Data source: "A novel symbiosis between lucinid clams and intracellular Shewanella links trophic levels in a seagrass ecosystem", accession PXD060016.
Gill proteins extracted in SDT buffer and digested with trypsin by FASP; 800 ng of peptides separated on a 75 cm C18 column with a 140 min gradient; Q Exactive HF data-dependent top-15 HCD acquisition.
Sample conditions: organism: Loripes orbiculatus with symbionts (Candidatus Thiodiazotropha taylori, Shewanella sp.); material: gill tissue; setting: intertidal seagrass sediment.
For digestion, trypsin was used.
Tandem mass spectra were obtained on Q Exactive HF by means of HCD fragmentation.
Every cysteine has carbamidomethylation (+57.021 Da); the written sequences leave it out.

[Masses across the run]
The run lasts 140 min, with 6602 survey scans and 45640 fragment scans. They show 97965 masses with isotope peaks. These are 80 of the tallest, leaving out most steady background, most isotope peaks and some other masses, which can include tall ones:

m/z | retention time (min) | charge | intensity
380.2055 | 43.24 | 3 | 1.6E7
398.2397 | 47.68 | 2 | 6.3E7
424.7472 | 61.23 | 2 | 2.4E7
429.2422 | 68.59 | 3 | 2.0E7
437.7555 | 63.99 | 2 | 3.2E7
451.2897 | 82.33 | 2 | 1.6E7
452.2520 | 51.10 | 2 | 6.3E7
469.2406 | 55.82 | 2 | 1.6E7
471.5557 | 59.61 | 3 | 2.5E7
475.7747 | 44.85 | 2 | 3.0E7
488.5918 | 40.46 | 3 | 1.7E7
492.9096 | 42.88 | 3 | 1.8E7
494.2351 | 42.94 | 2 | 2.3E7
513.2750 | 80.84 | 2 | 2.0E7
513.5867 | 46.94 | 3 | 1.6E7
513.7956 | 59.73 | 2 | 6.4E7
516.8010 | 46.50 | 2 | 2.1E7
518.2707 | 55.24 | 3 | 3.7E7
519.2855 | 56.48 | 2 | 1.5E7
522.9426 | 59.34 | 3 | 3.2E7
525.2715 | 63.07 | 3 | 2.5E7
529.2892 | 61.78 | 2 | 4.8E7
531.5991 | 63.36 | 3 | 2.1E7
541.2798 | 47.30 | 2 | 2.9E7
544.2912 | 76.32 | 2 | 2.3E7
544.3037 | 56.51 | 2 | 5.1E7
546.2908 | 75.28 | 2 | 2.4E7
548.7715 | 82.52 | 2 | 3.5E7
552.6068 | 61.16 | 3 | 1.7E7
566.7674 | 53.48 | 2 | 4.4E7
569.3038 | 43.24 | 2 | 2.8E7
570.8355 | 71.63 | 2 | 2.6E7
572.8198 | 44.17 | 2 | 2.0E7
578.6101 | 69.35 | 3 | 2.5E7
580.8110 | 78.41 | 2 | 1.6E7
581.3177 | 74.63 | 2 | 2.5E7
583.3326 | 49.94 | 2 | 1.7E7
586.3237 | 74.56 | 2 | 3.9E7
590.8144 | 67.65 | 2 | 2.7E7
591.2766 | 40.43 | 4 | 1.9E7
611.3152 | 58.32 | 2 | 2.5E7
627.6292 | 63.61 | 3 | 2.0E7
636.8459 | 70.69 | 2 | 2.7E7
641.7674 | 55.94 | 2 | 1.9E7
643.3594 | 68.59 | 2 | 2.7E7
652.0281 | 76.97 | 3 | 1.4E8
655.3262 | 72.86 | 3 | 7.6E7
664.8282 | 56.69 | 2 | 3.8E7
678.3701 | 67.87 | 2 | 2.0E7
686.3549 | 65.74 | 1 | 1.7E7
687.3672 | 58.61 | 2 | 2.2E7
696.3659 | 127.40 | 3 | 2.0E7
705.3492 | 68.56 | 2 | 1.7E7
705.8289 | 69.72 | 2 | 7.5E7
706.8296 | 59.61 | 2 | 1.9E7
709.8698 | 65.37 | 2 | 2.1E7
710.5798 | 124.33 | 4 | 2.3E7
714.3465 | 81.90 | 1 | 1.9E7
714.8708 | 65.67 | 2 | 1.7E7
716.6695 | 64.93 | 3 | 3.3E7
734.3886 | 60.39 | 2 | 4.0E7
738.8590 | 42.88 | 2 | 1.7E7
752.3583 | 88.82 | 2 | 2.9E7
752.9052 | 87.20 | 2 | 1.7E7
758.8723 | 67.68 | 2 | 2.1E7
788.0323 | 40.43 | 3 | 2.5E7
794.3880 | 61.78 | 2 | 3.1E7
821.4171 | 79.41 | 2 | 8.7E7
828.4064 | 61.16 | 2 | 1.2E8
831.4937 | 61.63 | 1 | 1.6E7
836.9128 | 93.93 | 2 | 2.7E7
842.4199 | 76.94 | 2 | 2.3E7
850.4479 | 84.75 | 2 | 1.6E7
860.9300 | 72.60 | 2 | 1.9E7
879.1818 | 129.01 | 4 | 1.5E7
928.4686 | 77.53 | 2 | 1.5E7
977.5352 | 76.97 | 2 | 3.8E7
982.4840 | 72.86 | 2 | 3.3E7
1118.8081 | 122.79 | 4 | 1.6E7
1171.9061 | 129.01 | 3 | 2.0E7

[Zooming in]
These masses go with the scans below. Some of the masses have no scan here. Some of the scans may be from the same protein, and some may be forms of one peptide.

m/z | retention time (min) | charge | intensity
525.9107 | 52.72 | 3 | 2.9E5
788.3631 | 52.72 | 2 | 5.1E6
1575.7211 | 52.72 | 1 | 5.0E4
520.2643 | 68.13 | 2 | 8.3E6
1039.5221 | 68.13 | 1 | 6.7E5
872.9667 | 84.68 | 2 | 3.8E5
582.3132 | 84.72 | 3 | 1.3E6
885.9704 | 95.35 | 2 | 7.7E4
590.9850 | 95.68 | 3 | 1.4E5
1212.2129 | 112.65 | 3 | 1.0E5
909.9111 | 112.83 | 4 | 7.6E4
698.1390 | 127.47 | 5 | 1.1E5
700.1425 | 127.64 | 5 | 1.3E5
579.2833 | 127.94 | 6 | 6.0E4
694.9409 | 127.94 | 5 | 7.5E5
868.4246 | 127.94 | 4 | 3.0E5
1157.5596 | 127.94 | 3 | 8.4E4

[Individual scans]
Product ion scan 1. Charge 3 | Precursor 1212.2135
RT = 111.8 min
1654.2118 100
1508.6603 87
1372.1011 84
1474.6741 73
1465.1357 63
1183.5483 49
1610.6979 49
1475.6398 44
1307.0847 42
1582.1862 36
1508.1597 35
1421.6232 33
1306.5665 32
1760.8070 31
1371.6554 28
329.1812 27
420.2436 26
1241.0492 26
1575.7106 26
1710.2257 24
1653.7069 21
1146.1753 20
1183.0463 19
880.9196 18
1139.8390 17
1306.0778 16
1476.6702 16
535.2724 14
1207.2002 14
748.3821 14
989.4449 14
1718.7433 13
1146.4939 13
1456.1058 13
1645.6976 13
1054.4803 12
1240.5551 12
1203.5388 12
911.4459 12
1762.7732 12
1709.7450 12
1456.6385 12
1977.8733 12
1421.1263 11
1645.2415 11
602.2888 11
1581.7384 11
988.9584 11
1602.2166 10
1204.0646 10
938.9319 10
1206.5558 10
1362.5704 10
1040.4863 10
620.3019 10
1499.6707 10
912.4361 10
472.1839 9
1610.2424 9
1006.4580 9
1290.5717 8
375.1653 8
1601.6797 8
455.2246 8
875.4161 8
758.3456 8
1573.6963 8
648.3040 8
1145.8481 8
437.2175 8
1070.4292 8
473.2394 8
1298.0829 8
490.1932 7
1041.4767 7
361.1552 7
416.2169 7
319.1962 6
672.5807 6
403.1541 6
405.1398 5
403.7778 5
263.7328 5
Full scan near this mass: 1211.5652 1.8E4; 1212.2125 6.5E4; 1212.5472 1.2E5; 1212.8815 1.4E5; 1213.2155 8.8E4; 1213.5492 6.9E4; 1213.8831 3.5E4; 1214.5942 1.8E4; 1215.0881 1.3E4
Best match: SIQSGFSSVMMDGSLMTDGKTPSSYEYNVDTTAK (near certain)
Protein: Fructose-1,6-bisphosphate aldolase (fba, A0A9E4U1K2, Candidatus Thiodiazotropha)
Peak annotations:
319.1962,y3+
329.1812,b3+
405.1398,int(MTDG)
416.2169,b4+
420.2436,y4+
455.2246,b5-H2O+
473.2394,b5+
535.2724,y5+
602.2888,y10++
620.3019,b6+
748.3821,y7+
875.4161,b9-H2O+
880.9196,y16++
911.4459,y8+
988.9584,y18++
1006.4580,b10-H2O+
1040.4863,y9+
1054.4803,y19++
1183.0463,y22++
1183.5483,y22++ iso1
1203.5388,y10+
1206.5558,p-NH3+++
1240.5551,y23++
1241.0492,y23++ iso1
1290.5717,y11+
1298.0829,b25++
1306.0778,y24++
1362.5704,b26++
1421.1263,y26++
1421.6232,y26++ iso1
1456.6385,y13-H2O+
1474.6741,y13+
1499.6707,y28-NH3++
1508.1597,y28++
1508.6603,y28++ iso1
1575.7106,y14+
1601.6797,y30-NH3++
1653.7069,y31++
1760.8070,y16+

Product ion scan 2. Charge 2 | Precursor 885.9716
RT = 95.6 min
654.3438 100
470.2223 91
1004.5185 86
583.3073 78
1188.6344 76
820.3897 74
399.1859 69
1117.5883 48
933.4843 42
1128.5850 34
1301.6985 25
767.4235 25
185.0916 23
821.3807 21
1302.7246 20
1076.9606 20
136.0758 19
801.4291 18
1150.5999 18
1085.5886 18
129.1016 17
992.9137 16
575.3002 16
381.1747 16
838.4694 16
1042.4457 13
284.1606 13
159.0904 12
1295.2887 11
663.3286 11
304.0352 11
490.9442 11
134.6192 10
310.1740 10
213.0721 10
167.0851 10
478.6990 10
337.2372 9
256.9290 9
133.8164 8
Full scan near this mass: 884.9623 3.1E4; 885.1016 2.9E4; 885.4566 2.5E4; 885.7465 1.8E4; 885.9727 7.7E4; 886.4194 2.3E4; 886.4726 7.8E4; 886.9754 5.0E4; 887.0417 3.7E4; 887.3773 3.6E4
Best match: (+26)-TGVDALAIAIGTSHGAYK (very likely)
Protein: Fructose-1,6-bisphosphate aldolase (fba, A0A9E4U1K2, Candidatus Thiodiazotropha)
Peak annotations:
129.1016,y1-H2O+
136.0758,Y immonium
185.0916,b2+
284.1606,b3+
310.1740,y2+
381.1747,b4-H2O+
399.1859,b4+
470.2223,b5+
575.3002,y5+
583.3073,b6+
654.3438,b7+
767.4235,b8+
820.3897,y8+
838.4694,b9+
933.4843,y9+
1004.5185,y10+
1117.5883,y11+
1188.6344,y12+
1301.6985,y13+

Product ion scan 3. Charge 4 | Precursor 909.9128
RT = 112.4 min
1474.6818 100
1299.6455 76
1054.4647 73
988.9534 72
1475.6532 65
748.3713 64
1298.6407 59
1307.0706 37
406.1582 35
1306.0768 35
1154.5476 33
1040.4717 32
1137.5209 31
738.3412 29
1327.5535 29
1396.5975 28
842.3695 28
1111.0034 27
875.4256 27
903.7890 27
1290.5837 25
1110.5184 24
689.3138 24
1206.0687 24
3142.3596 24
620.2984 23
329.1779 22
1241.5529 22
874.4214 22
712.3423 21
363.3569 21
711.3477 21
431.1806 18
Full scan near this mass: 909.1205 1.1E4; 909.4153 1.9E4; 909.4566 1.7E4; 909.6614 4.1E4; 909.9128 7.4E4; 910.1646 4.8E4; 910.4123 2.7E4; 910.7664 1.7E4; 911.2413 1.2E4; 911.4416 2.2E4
Best match: SIQSGFSSVMMDGSLMTDGKTPSSYEYNVDTTAK with an M+2 precursor (very likely)
Protein: Fructose-1,6-bisphosphate aldolase (fba, A0A9E4U1K2, Candidatus Thiodiazotropha)
Peak annotations:
329.1779,b3+
620.2984,b6+
689.3138,y12++
748.3713,y7+
875.4256,b9-H2O+
988.9534,y18++
1040.4717,y9+
1054.4647,y19++
1111.0034,y20++
1137.5209,b11-H2O+
1154.5476,y21++
1290.5837,y11+
1306.0768,y24++
1327.5535,b13+
1396.5975,b14-H2O+
1474.6818,y13+

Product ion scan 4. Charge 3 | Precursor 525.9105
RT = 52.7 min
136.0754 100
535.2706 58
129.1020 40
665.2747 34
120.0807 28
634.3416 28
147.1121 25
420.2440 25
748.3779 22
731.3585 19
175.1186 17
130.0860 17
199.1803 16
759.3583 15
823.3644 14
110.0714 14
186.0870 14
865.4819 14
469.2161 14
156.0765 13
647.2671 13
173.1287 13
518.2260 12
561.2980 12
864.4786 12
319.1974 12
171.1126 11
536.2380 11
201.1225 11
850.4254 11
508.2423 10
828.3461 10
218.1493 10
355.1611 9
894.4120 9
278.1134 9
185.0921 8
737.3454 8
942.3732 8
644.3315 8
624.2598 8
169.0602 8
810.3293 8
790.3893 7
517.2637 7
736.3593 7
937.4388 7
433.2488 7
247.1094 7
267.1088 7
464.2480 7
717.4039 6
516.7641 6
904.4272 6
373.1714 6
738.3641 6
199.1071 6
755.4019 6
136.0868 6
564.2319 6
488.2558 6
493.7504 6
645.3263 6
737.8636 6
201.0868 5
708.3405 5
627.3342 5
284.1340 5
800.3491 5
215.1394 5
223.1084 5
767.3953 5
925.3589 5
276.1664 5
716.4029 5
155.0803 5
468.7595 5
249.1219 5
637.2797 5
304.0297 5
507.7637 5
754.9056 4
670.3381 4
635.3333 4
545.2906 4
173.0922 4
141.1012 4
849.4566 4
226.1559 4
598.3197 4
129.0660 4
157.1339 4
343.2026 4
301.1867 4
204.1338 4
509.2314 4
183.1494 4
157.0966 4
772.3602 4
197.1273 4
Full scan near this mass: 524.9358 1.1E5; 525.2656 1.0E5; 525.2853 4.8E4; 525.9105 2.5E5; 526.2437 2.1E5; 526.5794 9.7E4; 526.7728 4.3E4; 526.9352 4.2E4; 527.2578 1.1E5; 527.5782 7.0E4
Against scan 1, this peptide measures about 2058.91 Da lighter. Recurring here: scan 1's y3+, y4+, y5+ and y7+.
Best match: TPSSYEYNVDTTAK (near certain)
Protein: Fructose-1,6-bisphosphate aldolase (fba, A0A9E4U1K2, Candidatus Thiodiazotropha)
Peak annotations:
129.1020,y1-H2O+
130.0860,y1-NH3+
136.0754,Y immonium
147.1121,y1+
155.0803,int(TA-H2O)
157.0966,int(PS-CO)
171.1126,a2+
173.0922,int(TA)
185.0921,int(PS)
199.1071,b2+
201.1225,y2-NH3+
218.1493,y2+
278.1134,int(YN)
301.1867,y3-H2O+
319.1974,y3+
355.1611,b4-H2O+
373.1714,b4+
420.2440,y4+
508.2423,a5+
517.2637,y5-H2O+
518.2260,b5-H2O+
535.2706,y5+
536.2380,b5+
564.2319,int(PSSYE)
634.3416,y6+
637.2797,y11-NH3++
647.2671,b6-H2O+
665.2747,b6+
731.3585,y7-NH3+
748.3779,y7+
800.3491,a7+
810.3293,b7-H2O+
828.3461,b7+
894.4120,y8-NH3+
925.3589,b8-NH3+
942.3732,b8+

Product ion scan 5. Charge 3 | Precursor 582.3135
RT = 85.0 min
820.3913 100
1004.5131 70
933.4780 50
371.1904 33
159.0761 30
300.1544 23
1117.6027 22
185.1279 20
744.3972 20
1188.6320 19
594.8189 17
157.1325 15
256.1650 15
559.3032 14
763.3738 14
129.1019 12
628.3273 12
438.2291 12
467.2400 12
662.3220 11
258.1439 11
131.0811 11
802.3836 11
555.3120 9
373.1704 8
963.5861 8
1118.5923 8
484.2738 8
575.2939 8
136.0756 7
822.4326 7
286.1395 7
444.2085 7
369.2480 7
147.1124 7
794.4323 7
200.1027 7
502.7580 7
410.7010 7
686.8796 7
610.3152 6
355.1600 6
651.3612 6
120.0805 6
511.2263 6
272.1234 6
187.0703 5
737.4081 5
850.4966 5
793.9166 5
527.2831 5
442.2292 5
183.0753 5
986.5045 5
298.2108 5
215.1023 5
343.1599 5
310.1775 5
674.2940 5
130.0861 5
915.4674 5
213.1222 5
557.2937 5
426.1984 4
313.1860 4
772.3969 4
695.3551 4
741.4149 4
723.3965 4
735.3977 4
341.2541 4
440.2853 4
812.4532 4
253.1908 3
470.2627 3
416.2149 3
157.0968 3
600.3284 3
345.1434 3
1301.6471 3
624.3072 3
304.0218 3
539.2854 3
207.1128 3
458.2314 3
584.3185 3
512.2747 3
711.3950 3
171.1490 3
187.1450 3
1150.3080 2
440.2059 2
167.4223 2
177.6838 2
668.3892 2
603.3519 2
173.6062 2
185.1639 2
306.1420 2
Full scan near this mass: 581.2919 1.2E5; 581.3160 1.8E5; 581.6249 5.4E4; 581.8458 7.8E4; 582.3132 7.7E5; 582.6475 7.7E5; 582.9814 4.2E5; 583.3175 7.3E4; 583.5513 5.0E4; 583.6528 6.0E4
Relative to scan 2, this peptide measures about 26.01 Da lighter. The peaks in common include scan 2's y2+, y5+, y8+, y9+, y10+, y11+ and y12+. Moved by the same mass: scan 2's b2+ to 159.0761, b3+ to 258.1439, b4+ to 373.1704, b5+ to 444.2085, b6+ to 557.2937.
Best match: TGVDALAIAIGTSHGAYK (near certain)
Protein: Fructose-1,6-bisphosphate aldolase (fba, A0A9E4U1K2, Candidatus Thiodiazotropha)
Peak annotations:
129.1019,y1-H2O+
130.0861,y1-NH3+
131.0811,a2+
136.0756,Y immonium
147.1124,y1+
157.0968,int(GV)
157.1325,int(AL-CO)
159.0761,b2+
185.1279,int(AL)
187.0703,int(DA)
215.1023,int(VD)
256.1650,int(ALA)
258.1439,b3+
272.1234,int(GVD)
286.1395,int(VDA)
298.2108,int(LAI)
300.1544,int(DAL)
310.1775,y2+
343.1599,int(GVDA)
355.1600,b4-H2O+
369.2480,int(ALAI)
371.1904,int(DALA)
373.1704,b4+
410.7010,y8++
416.2149,a5+
426.1984,b5-H2O+
438.2291,y4+
444.2085,b5+
458.2314,y9-H2O++
467.2400,y9++
502.7580,y10++
539.2854,b6-H2O+
557.2937,b6+
559.3032,y11++
575.2939,y5+
594.8189,y12++
610.3152,b7-H2O+
628.3273,b7+
651.3612,y13++
662.3220,y6+
686.8796,y14++
723.3965,b8-H2O+
735.3977,y15-H2O++
741.4149,b8+
744.3972,y15++
763.3738,y7+
793.9166,y16++
794.4323,b9-H2O+
802.3836,y8-H2O+
812.4532,b9+
820.3913,y8+
822.4326,y17++
915.4674,y9-H2O+
933.4780,y9+
986.5045,y10-H2O+
1004.5131,y10+
1117.6027,y11+
1188.6320,y12+

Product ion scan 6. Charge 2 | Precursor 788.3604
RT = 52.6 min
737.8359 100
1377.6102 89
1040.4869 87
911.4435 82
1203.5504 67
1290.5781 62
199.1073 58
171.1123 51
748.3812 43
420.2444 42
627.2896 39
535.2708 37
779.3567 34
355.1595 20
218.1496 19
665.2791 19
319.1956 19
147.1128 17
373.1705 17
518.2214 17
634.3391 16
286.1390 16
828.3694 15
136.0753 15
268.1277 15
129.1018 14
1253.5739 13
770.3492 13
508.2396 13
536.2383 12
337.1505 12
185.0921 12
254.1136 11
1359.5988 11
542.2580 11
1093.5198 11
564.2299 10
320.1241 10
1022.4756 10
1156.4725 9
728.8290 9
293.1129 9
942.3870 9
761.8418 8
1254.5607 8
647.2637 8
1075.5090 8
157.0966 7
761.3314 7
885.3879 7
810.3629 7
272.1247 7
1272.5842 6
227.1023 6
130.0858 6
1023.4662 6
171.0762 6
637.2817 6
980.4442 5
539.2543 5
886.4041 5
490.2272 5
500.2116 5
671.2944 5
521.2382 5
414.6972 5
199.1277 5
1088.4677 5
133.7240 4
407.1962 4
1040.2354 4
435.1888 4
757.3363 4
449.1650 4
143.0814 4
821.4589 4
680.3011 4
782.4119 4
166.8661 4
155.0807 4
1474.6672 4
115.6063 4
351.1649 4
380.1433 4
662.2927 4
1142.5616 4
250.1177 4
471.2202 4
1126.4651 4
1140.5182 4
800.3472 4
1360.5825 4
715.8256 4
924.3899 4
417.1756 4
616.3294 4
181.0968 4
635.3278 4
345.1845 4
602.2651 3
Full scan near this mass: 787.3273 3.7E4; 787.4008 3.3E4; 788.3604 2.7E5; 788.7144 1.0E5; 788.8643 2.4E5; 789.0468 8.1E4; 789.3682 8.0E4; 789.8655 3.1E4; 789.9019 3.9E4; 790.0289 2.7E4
Same neutral mass as scan 4, in a different charge state and at about the same time. The peaks in common include scan 4's b8+, y1+, y2+, y3+, y4+, y5+, y6+ and y7+.
Best match: TPSSYEYNVDTTAK (near certain)
Protein: Fructose-1,6-bisphosphate aldolase (fba, A0A9E4U1K2, Candidatus Thiodiazotropha)
Peak annotations:
129.1018,y1-H2O+
130.0858,y1-NH3+
136.0753,Y immonium
147.1128,y1+
157.0966,int(PS-CO)
171.1123,a2+
181.0968,b2-H2O+
185.0921,int(PS)
199.1073,b2+
218.1496,y2+
254.1136,int(PSS-H2O)
268.1277,b3-H2O+
272.1247,int(PSS)
286.1390,b3+
293.1129,int(YE)
319.1956,y3+
355.1595,b4-H2O+
373.1705,b4+
380.1433,int(SYE)
420.2444,y4+
435.1888,int(PSSY)
508.2396,a5+
518.2214,b5-H2O+
535.2708,y5+
536.2383,b5+
564.2299,int(PSSYE)
616.3294,y6-H2O+
634.3391,y6+
637.2817,y11-NH3++
647.2637,b6-H2O+
665.2791,b6+
680.3011,y12-H2O++
728.8290,y13-H2O++
737.8359,y13++
748.3812,y7+
779.3567,p-H2O++
911.4435,y8+
942.3870,b8+
1022.4756,y9-H2O+
1023.4662,y9-NH3+
1040.4869,y9+
1156.4725,b10+
1203.5504,y10+
1290.5781,y11+
1359.5988,y12-H2O+
1360.5825,y12-NH3+
1377.6102,y12+
1474.6672,y13+

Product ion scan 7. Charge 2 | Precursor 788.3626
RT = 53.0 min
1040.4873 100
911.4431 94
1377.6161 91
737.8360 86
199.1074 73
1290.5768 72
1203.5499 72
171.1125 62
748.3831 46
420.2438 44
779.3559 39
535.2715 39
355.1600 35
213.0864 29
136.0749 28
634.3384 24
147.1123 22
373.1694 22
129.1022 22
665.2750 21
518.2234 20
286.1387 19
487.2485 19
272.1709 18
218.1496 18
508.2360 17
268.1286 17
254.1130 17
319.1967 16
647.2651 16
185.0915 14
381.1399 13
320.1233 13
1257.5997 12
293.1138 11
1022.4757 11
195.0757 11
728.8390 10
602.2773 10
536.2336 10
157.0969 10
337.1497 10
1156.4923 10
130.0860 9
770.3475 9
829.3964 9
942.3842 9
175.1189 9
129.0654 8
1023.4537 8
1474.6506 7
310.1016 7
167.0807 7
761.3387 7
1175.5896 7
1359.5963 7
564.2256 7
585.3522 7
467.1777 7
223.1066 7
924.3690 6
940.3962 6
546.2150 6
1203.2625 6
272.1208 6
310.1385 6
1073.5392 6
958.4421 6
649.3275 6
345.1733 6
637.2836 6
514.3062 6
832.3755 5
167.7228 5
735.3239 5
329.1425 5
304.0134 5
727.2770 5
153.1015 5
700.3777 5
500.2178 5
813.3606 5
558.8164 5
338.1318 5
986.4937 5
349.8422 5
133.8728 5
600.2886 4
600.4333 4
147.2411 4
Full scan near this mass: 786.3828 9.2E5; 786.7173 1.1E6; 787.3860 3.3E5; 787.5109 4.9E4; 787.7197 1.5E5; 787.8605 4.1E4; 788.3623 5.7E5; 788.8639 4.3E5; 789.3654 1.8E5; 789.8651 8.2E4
The same neutral mass as scan 4, at another charge and at about the same time. Recurring here: scan 4's b8+, y1+, y2+, y3+, y4+, y5+, y6+ and y7+.
Best match: TPSSYEYNVDTTAK (near certain)
Protein: Fructose-1,6-bisphosphate aldolase (fba, A0A9E4U1K2, Candidatus Thiodiazotropha)
Peak annotations:
129.1022,y1-H2O+
130.0860,y1-NH3+
136.0749,Y immonium
147.1123,y1+
157.0969,int(PS-CO)
167.0807,int(PS-H2O)
171.1125,a2+
185.0915,int(PS)
199.1074,b2+
218.1496,y2+
254.1130,int(PSS-H2O)
268.1286,b3-H2O+
272.1208,int(PSS)
286.1387,b3+
293.1138,int(YE)
319.1967,y3+
320.1233,int(SSY-H2O)
329.1425,int(NVD)
338.1318,int(SSY)
345.1733,a4+
355.1600,b4-H2O+
373.1694,b4+
420.2438,y4+
467.1777,int(SSYE)
508.2360,a5+
518.2234,b5-H2O+
535.2715,y5+
536.2336,b5+
564.2256,int(PSSYE)
602.2773,y10++
634.3384,y6+
637.2836,y11-NH3++
647.2651,b6-H2O+
665.2750,b6+
737.8360,y13++
748.3831,y7+
779.3559,p-H2O++
911.4431,y8+
924.3690,b8-H2O+
942.3842,b8+
1022.4757,y9-H2O+
1040.4873,y9+
1203.5499,y10+
1290.5768,y11+
1359.5963,y12-H2O+
1377.6161,y12+

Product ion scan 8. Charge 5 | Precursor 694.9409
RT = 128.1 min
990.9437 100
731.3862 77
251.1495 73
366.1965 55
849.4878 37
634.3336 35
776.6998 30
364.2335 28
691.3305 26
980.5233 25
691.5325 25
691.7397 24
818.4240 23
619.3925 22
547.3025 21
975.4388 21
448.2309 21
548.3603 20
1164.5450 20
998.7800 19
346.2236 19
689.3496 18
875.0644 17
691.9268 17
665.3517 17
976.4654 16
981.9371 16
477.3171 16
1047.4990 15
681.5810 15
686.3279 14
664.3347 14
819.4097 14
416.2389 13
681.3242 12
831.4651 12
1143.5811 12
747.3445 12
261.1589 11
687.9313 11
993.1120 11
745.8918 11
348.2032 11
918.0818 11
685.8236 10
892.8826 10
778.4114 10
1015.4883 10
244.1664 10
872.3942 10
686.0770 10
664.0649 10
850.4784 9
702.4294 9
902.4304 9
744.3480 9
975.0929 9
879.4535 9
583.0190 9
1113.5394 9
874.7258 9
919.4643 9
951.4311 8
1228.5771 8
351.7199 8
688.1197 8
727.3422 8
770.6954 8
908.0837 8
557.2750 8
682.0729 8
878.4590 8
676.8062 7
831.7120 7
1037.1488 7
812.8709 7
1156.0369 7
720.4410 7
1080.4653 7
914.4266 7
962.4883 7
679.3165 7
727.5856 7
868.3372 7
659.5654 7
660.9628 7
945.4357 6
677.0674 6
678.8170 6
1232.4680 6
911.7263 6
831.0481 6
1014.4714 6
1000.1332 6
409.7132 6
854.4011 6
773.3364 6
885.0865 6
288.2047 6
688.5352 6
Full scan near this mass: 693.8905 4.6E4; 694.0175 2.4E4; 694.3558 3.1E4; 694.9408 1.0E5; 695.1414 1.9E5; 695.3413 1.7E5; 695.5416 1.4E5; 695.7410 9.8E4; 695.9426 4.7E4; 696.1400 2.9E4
Best match: HLIIAATEMYPHIPVCMHQDHGTSPSVCLR (near certain)
Protein: Fructose-1,6-bisphosphate aldolase (fba, A0A9E4U1K2, Candidatus Thiodiazotropha)
Peak annotations:
251.1495,b2+
288.2047,y2+
346.2236,b3-H2O+
348.2032,int(PHI)
351.7199,b7-H2O++
364.2335,b3+
366.1965,y6++
409.7132,y7++
416.2389,b8-H2O++
448.2309,y3+
477.3171,b4+
547.3025,y4+
548.3603,b5+
557.2750,y10++
619.3925,b6+
634.3336,y5+
660.9628,y17+++
678.8170,y12++
679.3165,y12++ iso1
689.3496,b12++
691.3305,p-H2O^5
691.5325,p-NH3^5
702.4294,b7-H2O+
720.4410,b7+
731.3862,y6+
744.3480,y19+++
745.8918,b13++
747.3445,y13++
776.6998,y20+++
812.8709,y14++
818.4240,y7+
831.0481,y21+++
831.4651,b8-H2O+
849.4878,b8+
874.7258,y22+++
875.0644,y22+++ iso1
885.0865,b23+++
892.8826,y15++
902.4304,y8-NH3+
919.4643,y8+
951.4311,y24+++
975.0929,y25+++
980.5233,b9+
981.9371,y17-H2O++
990.9437,y17++
998.7800,y26+++
1047.4990,y18++
1113.5394,y10+
1143.5811,b10+
1156.0369,y20-NH3++
1164.5450,y20++
1228.5771,y11+

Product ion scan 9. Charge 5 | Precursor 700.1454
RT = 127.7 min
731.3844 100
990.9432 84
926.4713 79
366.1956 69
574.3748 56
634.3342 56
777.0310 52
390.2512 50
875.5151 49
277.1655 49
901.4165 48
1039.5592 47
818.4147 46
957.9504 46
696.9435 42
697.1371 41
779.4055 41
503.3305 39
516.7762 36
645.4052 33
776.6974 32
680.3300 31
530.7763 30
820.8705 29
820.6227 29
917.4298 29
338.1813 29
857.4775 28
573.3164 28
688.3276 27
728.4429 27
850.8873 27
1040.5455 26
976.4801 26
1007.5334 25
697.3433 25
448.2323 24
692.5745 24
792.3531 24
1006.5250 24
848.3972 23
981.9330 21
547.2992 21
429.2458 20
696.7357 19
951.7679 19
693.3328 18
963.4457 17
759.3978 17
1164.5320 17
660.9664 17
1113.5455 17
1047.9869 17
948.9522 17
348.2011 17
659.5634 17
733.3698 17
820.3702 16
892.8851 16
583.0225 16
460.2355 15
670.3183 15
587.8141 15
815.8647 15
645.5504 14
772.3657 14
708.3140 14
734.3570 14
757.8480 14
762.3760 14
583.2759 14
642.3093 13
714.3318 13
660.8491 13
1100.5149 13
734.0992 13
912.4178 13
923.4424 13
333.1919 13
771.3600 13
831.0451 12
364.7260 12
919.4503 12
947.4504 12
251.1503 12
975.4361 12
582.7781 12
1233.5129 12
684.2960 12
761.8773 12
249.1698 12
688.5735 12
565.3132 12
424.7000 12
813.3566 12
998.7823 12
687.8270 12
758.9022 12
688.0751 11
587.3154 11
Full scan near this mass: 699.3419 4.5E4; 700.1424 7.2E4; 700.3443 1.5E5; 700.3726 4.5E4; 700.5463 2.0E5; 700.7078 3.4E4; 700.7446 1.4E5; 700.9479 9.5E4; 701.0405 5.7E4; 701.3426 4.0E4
Compared with scan 8, this peptide measures about 26.02 Da heavier. The peaks in common include that scan's y10+, y15++, y17++, y17+++, y20++, y20+++, y21+++ and y26+++. Moved by the same mass: that scan's b2+ to 277.1655, b3+ to 390.2512, b4+ to 503.3305, b5+ to 574.3748, b6+ to 645.4052.
Best match: (+26)-HLIIAATEMYPHIPVCMHQDHGTSPSVCLR (very likely)
Protein: Fructose-1,6-bisphosphate aldolase (fba, A0A9E4U1K2, Candidatus Thiodiazotropha)
Peak annotations:
249.1698,a2+
251.1503,int(HI)
277.1655,b2+
348.2011,int(PHI)
364.7260,b7-H2O++
366.1956,y6++
390.2512,b3+
429.2458,b8-H2O++
448.2323,y3+
460.2355,y8++
503.3305,b4+
547.2992,y4+
574.3748,b5+
634.3342,y5+
645.4052,b6+
660.9664,y17+++
696.7357,p-NH3^5
728.4429,b7-H2O+
731.3844,y6+
758.9022,b13++
759.3978,b13++ iso1
776.6974,y20+++
777.0310,y20+++ iso1
818.4147,y7+
831.0451,y21+++
857.4775,b8-H2O+
892.8851,y15++
919.4503,y8+
976.4801,y9+
981.9330,y17-H2O++
990.9432,y17++
998.7823,y26+++
1006.5250,b9+
1007.5334,b9+ iso1
1113.5455,y10+
1164.5320,y20++

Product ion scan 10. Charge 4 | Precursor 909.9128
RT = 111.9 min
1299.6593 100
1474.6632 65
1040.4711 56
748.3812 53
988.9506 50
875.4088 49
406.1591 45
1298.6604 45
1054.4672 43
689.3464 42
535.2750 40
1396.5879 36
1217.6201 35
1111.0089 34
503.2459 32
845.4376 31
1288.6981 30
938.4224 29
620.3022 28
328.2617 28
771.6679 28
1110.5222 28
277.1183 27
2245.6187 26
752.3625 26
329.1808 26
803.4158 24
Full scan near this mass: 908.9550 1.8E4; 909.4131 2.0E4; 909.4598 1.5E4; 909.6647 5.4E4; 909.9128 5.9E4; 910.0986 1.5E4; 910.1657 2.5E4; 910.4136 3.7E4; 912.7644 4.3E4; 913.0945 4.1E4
Best match: SIQSGFSSVMMDGSLMTDGKTPSSYEYNVDTTAK with an M+2 precursor (very likely)
Protein: Fructose-1,6-bisphosphate aldolase (fba, A0A9E4U1K2, Candidatus Thiodiazotropha)
Peak annotations:
329.1808,b3+
535.2750,y5+
620.3022,b6+
748.3812,y7+
875.4088,b9-H2O+
938.4224,y17++
988.9506,y18++
1040.4711,y9+
1054.4672,y19++
1111.0089,y20++
1396.5879,b14-H2O+
1474.6632,y13+

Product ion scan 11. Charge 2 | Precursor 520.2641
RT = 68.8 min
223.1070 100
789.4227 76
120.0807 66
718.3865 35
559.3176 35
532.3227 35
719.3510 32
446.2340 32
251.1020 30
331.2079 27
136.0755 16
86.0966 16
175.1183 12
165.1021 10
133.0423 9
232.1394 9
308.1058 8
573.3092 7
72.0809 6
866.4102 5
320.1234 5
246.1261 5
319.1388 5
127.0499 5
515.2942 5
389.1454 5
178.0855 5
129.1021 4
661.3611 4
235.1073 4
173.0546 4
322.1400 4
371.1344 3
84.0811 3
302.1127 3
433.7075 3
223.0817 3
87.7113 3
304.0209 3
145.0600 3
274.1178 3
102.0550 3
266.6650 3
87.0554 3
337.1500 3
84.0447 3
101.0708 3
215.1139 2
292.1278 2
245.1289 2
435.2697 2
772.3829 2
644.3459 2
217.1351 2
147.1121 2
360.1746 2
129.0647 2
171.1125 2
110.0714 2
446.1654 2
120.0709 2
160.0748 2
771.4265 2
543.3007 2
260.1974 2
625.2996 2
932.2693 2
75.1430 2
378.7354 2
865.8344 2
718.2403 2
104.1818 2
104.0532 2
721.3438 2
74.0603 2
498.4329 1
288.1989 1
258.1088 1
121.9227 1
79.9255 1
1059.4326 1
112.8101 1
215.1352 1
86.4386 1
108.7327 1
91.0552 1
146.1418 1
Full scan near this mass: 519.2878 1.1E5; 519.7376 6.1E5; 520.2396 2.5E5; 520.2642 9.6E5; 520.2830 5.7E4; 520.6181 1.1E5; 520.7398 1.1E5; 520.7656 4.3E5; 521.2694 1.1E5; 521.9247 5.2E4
Best match: SYAGEPFLR (near certain)
Protein: Fructose-1,6-bisphosphate aldolase (fba, A0A9E4U1K2, Candidatus Thiodiazotropha)
Peak annotations:
84.0447,E-H2O immonium
86.0966,L/I immonium
101.0708,int(AG-CO)
102.0550,E immonium
120.0807,F immonium
129.0647,int(AG)
136.0755,Y immonium
175.1183,y1+
217.1351,int(PF-CO)
223.1070,a2+
235.1073,int(YA)
245.1289,int(PF)
251.1020,b2+
258.1088,int(AGE)
266.6650,y4++
288.1989,y2+
292.1278,int(YAG)
322.1400,b3+
435.2697,y3+
515.2942,y4-NH3+
532.3227,y4+
661.3611,y5+
718.3865,y6+
789.4227,y7+

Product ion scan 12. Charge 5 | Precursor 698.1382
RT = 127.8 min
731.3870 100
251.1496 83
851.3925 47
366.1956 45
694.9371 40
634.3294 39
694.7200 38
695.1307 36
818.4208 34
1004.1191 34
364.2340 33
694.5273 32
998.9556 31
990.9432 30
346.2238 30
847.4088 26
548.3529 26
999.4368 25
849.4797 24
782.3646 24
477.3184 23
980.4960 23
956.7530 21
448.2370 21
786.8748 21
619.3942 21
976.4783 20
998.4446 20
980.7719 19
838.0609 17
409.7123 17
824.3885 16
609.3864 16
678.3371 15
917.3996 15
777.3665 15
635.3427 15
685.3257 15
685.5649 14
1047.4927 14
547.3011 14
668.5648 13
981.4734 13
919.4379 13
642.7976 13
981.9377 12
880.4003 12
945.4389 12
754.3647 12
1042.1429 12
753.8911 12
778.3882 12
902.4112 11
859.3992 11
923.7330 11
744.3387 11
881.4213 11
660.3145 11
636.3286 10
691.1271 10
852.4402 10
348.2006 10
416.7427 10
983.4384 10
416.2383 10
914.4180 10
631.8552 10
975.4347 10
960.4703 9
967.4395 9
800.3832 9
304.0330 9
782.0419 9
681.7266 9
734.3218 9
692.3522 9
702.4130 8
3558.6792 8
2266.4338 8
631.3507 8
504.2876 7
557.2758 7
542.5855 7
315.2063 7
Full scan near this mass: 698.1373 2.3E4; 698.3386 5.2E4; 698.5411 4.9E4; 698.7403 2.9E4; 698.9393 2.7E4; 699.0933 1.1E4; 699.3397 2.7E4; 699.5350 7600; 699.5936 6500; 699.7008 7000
Compared with scan 8, the neutral mass is about 15.99 Da heavier. The peaks in common include scan 8's y6+, y6++, y7+, y7++, y10++, y17++, y18++ and y19+++. Moved by the same mass, divided by the ion's charge: that scan's b13++ to 753.8911, y24+++ to 956.7530, y26+++ to 1004.1191.
Best match: HLIIAATEM(ox)YPHIPVCMHQDHGTSPSVCLR (near certain)
Protein: Fructose-1,6-bisphosphate aldolase (fba, A0A9E4U1K2, Candidatus Thiodiazotropha)
Peak annotations:
251.1496,b2+
346.2238,b3-H2O+
348.2006,int(PHI)
364.2340,b3+
366.1956,y6++
409.7123,y7++
416.2383,b8-H2O++
416.7427,b8-H2O++ iso1
448.2370,y3+
477.3184,b4+
547.3011,y4+
548.3529,b5+
557.2758,y10++
619.3942,b6+
634.3294,y5+
694.5273,p-H2O^5
694.7200,p-NH3^5
731.3870,y6+
744.3387,y19+++
753.8911,b13++
818.4208,y7+
849.4797,b8+
919.4379,b24+++
956.7530,y24+++
976.4783,y9+
981.9377,y17-H2O++
990.9432,y17++
1004.1191,y26+++
1047.4927,y18++

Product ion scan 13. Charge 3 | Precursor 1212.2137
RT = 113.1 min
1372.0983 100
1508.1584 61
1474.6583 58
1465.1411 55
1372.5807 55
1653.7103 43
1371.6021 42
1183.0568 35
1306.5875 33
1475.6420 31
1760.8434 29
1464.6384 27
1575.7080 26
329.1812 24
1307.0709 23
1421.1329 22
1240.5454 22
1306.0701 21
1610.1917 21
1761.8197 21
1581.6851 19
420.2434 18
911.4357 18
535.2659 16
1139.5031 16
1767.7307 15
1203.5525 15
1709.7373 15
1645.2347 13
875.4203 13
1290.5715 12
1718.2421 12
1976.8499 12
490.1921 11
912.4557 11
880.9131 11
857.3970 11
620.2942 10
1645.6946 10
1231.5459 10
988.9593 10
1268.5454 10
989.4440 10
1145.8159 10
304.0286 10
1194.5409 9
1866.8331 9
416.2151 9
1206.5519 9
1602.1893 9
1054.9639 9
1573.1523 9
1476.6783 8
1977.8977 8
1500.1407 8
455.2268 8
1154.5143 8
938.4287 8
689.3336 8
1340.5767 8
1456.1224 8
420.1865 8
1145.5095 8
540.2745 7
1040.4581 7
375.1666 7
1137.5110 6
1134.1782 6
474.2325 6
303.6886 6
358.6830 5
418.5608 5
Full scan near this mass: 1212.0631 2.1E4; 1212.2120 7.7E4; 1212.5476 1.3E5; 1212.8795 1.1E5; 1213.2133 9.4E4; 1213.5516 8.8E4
The same precursor as scan 1. Shared peaks include scan 1's y16++, y18++, y22++, y23++, y24++, y26++, y28++ and y31++.
Best match: SIQSGFSSVMMDGSLMTDGKTPSSYEYNVDTTAK (near certain)
Protein: Fructose-1,6-bisphosphate aldolase (fba, A0A9E4U1K2, Candidatus Thiodiazotropha)
Peak annotations:
329.1812,b3+
416.2151,b4+
420.1865,int(QSGF)
420.2434,y4+
455.2268,b5-H2O+
535.2659,y5+
620.2942,b6+
689.3336,b7-H2O+
875.4203,b9-H2O+
880.9131,y16++
911.4357,y8+
938.4287,y17++
988.9593,y18++
1137.5110,b11-H2O+
1145.5095,y21-H2O++
1154.5143,y21++
1183.0568,y22++
1203.5525,y10+
1206.5519,p-NH3+++
1231.5459,y23-H2O++
1240.5454,y23++
1290.5715,y11+
1306.0701,y24++
1371.6021,y25++
1372.0983,y25++ iso1
1421.1329,y26++
1456.1224,y27-NH3++
1464.6384,y27++
1465.1411,y27++ iso1
1474.6583,y13+
1508.1584,y28++
1573.1523,y29-NH3++
1575.7080,y14+
1581.6851,y29++
1610.1917,y30++
1645.2347,y31-NH3++
1653.7103,y31++
1760.8434,y16+

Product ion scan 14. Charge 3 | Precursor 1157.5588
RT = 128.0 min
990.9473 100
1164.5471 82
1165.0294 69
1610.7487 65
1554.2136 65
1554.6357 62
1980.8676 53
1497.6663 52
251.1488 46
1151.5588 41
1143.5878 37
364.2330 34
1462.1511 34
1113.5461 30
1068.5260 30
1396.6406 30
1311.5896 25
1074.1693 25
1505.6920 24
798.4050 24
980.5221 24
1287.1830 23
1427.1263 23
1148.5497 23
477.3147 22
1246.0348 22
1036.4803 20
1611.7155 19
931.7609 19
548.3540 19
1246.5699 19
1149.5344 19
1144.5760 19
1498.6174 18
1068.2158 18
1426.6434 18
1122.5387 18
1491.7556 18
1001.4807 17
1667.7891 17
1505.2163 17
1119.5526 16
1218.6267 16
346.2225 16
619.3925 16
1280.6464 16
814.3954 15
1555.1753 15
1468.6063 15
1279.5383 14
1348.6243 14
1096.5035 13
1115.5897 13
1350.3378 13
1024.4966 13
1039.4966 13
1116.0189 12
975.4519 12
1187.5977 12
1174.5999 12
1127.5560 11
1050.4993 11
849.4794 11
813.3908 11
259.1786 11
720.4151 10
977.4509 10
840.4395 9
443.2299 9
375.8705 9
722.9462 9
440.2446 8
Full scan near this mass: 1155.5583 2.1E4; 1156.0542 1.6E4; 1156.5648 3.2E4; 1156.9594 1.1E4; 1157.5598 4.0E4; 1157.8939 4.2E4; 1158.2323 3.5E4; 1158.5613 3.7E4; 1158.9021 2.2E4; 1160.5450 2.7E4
Same neutral mass as scan 8, at another charge and at about the same time. Recurring here: scan 8's b5+, b6+, b8+, b9+, b10+, y10+, y17++ and y20++.
Best match: HLIIAATEMYPHIPVCMHQDHGTSPSVCLR (very likely)
Protein: Fructose-1,6-bisphosphate aldolase (fba, A0A9E4U1K2, Candidatus Thiodiazotropha)
Peak annotations:
251.1488,b2+
346.2225,b3-H2O+
364.2330,b3+
477.3147,b4+
548.3540,b5+
619.3925,b6+
849.4794,b8+
980.5221,b9+
990.9473,y17++
1036.4803,y27+++
1074.1693,y28+++
1096.5035,y10-NH3+
1113.5461,y10+
1115.5897,a10+
1116.0189,y19++
1143.5878,b10+
1151.5588,p-H2O+++
1164.5471,y20++
1311.5896,y22++
1426.6434,y24++
1462.1511,y25++
1497.6663,y26++
1554.2136,y27++
1610.7487,y28++
1980.8676,y17+

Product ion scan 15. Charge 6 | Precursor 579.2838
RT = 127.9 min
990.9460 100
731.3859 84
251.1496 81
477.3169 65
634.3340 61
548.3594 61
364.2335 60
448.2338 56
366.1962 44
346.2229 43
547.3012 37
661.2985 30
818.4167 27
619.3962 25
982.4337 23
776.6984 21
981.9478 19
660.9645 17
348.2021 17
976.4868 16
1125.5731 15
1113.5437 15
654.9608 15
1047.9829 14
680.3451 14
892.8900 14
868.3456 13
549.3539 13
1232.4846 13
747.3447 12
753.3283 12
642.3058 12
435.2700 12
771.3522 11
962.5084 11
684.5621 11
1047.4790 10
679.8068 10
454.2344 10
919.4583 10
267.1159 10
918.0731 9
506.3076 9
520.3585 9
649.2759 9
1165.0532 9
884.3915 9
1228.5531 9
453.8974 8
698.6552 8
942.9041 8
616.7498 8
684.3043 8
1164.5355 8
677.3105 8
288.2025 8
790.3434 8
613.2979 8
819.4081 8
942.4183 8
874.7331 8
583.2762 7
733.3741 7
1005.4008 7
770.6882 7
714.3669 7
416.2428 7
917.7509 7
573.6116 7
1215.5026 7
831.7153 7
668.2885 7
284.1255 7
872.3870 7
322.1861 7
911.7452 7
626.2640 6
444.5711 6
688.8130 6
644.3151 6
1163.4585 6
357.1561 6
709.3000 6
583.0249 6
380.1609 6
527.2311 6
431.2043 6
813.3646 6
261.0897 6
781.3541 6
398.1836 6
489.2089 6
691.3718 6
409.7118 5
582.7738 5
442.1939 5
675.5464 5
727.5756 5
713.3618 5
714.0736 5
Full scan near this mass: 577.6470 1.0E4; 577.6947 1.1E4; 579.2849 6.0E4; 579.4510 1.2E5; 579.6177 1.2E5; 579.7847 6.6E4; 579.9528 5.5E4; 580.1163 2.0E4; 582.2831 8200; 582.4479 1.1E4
Same neutral mass as scan 14, at another charge and at about the same time. Shared peaks include scan 14's b2+, b3+, b4+, b5+, b6+, y10+, y17++ and y20++.
Best match: HLIIAATEMYPHIPVCMHQDHGTSPSVCLR (near certain)
Protein: Fructose-1,6-bisphosphate aldolase (fba, A0A9E4U1K2, Candidatus Thiodiazotropha)
Peak annotations:
251.1496,b2+
261.0897,int(EM)
288.2025,y2+
346.2229,b3-H2O+
348.2021,int(PHI)
357.1561,int(PVC)
364.2335,b3+
366.1962,y6++
398.1836,int(YPH)
409.7118,y7++
416.2428,b8-H2O++
431.2043,y3-NH3+
448.2338,y3+
477.3169,b4+
520.3585,a5+
547.3012,y4+
548.3594,b5+
619.3962,b6+
634.3340,y5+
660.9645,y17+++
661.2985,y17+++ iso1
680.3451,b12-H2O++
698.6552,y18+++
714.3669,y6-NH3+
731.3859,y6+
747.3447,y13++
776.6984,y20+++
818.4167,y7+
874.7331,y22+++
892.8900,y15++
917.7509,y23+++
919.4583,y8+
942.4183,y16++
962.5084,b9-H2O+
976.4868,y9+
981.9478,y17-H2O++
982.4337,y17-NH3++
990.9460,y17++
1047.4790,y18++
1047.9829,y18++ iso1
1113.5437,y10+
1125.5731,b10-H2O+
1164.5355,y20++

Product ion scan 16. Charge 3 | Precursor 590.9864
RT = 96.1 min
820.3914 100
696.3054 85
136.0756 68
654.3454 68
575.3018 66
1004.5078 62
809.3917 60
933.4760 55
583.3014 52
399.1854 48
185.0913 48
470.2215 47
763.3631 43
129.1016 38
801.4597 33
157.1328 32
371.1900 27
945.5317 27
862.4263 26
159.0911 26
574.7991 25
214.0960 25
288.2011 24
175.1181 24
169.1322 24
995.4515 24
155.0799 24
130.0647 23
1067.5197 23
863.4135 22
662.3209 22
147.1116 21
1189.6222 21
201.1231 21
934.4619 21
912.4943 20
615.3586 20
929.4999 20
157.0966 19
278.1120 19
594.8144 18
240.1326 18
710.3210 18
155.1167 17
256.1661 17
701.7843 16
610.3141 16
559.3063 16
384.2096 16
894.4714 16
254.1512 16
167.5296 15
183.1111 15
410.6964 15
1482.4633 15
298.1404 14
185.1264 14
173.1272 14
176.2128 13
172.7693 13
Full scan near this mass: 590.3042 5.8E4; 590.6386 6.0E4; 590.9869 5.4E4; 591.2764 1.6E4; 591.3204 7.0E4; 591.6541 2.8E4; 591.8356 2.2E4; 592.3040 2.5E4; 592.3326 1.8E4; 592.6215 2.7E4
The same neutral mass as scan 2, in a different charge state. Recurring here: scan 2's b4+, b5+, b6+, b7+, y5+, y8+, y9+ and y10+.
Best match: (+26)-TGVDALAIAIGTSHGAYK (very likely)
Protein: Fructose-1,6-bisphosphate aldolase (fba, A0A9E4U1K2, Candidatus Thiodiazotropha)
Peak annotations:
129.1016,y1-H2O+
136.0756,Y immonium
147.1116,y1+
157.0966,a2+
157.1328,int(AL-CO)
185.0913,b2+
185.1264,int(AL)
256.1661,a3+
371.1900,a4+
399.1854,b4+
410.6964,y8++
470.2215,b5+
559.3063,y11++
575.3018,y5+
583.3014,b6+
594.8144,y12++
654.3454,b7+
662.3209,y6+
763.3631,y7+
820.3914,y8+
933.4760,y9+
1004.5078,y10+

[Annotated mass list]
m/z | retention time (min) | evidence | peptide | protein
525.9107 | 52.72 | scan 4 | TPSSYEYNVDTTAK | fba
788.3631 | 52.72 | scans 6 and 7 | TPSSYEYNVDTTAK | fba
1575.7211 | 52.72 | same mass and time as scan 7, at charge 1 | TPSSYEYNVDTTAK | fba
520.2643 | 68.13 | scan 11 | SYAGEPFLR | fba
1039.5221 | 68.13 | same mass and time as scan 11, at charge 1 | SYAGEPFLR | fba
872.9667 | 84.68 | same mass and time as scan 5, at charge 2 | TGVDALAIAIGTSHGAYK | fba
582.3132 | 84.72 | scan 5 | TGVDALAIAIGTSHGAYK | fba
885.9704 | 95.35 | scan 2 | (+26)-TGVDALAIAIGTSHGAYK | fba
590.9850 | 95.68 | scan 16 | (+26)-TGVDALAIAIGTSHGAYK | fba
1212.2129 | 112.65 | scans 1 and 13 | SIQSGFSSVMMDGSLMTDGKTPSSYEYNVDTTAK | fba
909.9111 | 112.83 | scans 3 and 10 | SIQSGFSSVMMDGSLMTDGKTPSSYEYNVDTTAK with an M+2 precursor | fba
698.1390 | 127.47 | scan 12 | HLIIAATEM(ox)YPHIPVCMHQDHGTSPSVCLR | fba
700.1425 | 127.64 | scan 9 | (+26)-HLIIAATEMYPHIPVCMHQDHGTSPSVCLR | fba
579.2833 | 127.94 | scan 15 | HLIIAATEMYPHIPVCMHQDHGTSPSVCLR | fba
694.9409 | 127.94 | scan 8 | HLIIAATEMYPHIPVCMHQDHGTSPSVCLR | fba
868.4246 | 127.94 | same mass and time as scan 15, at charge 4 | HLIIAATEMYPHIPVCMHQDHGTSPSVCLR | fba
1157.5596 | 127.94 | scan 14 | HLIIAATEMYPHIPVCMHQDHGTSPSVCLR | fba

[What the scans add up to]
- Scans 1, 2, 3, 4, 5, 6, 7, 8, 9, 10, 11, 12, 13, 14, 15 and 16: 5 peptides of Fructose-1,6-bisphosphate aldolase (fba, A0A9E4U1K2, Candidatus Thiodiazotropha). These scans cover residues 55-127 and 185-202 of its 354 residues.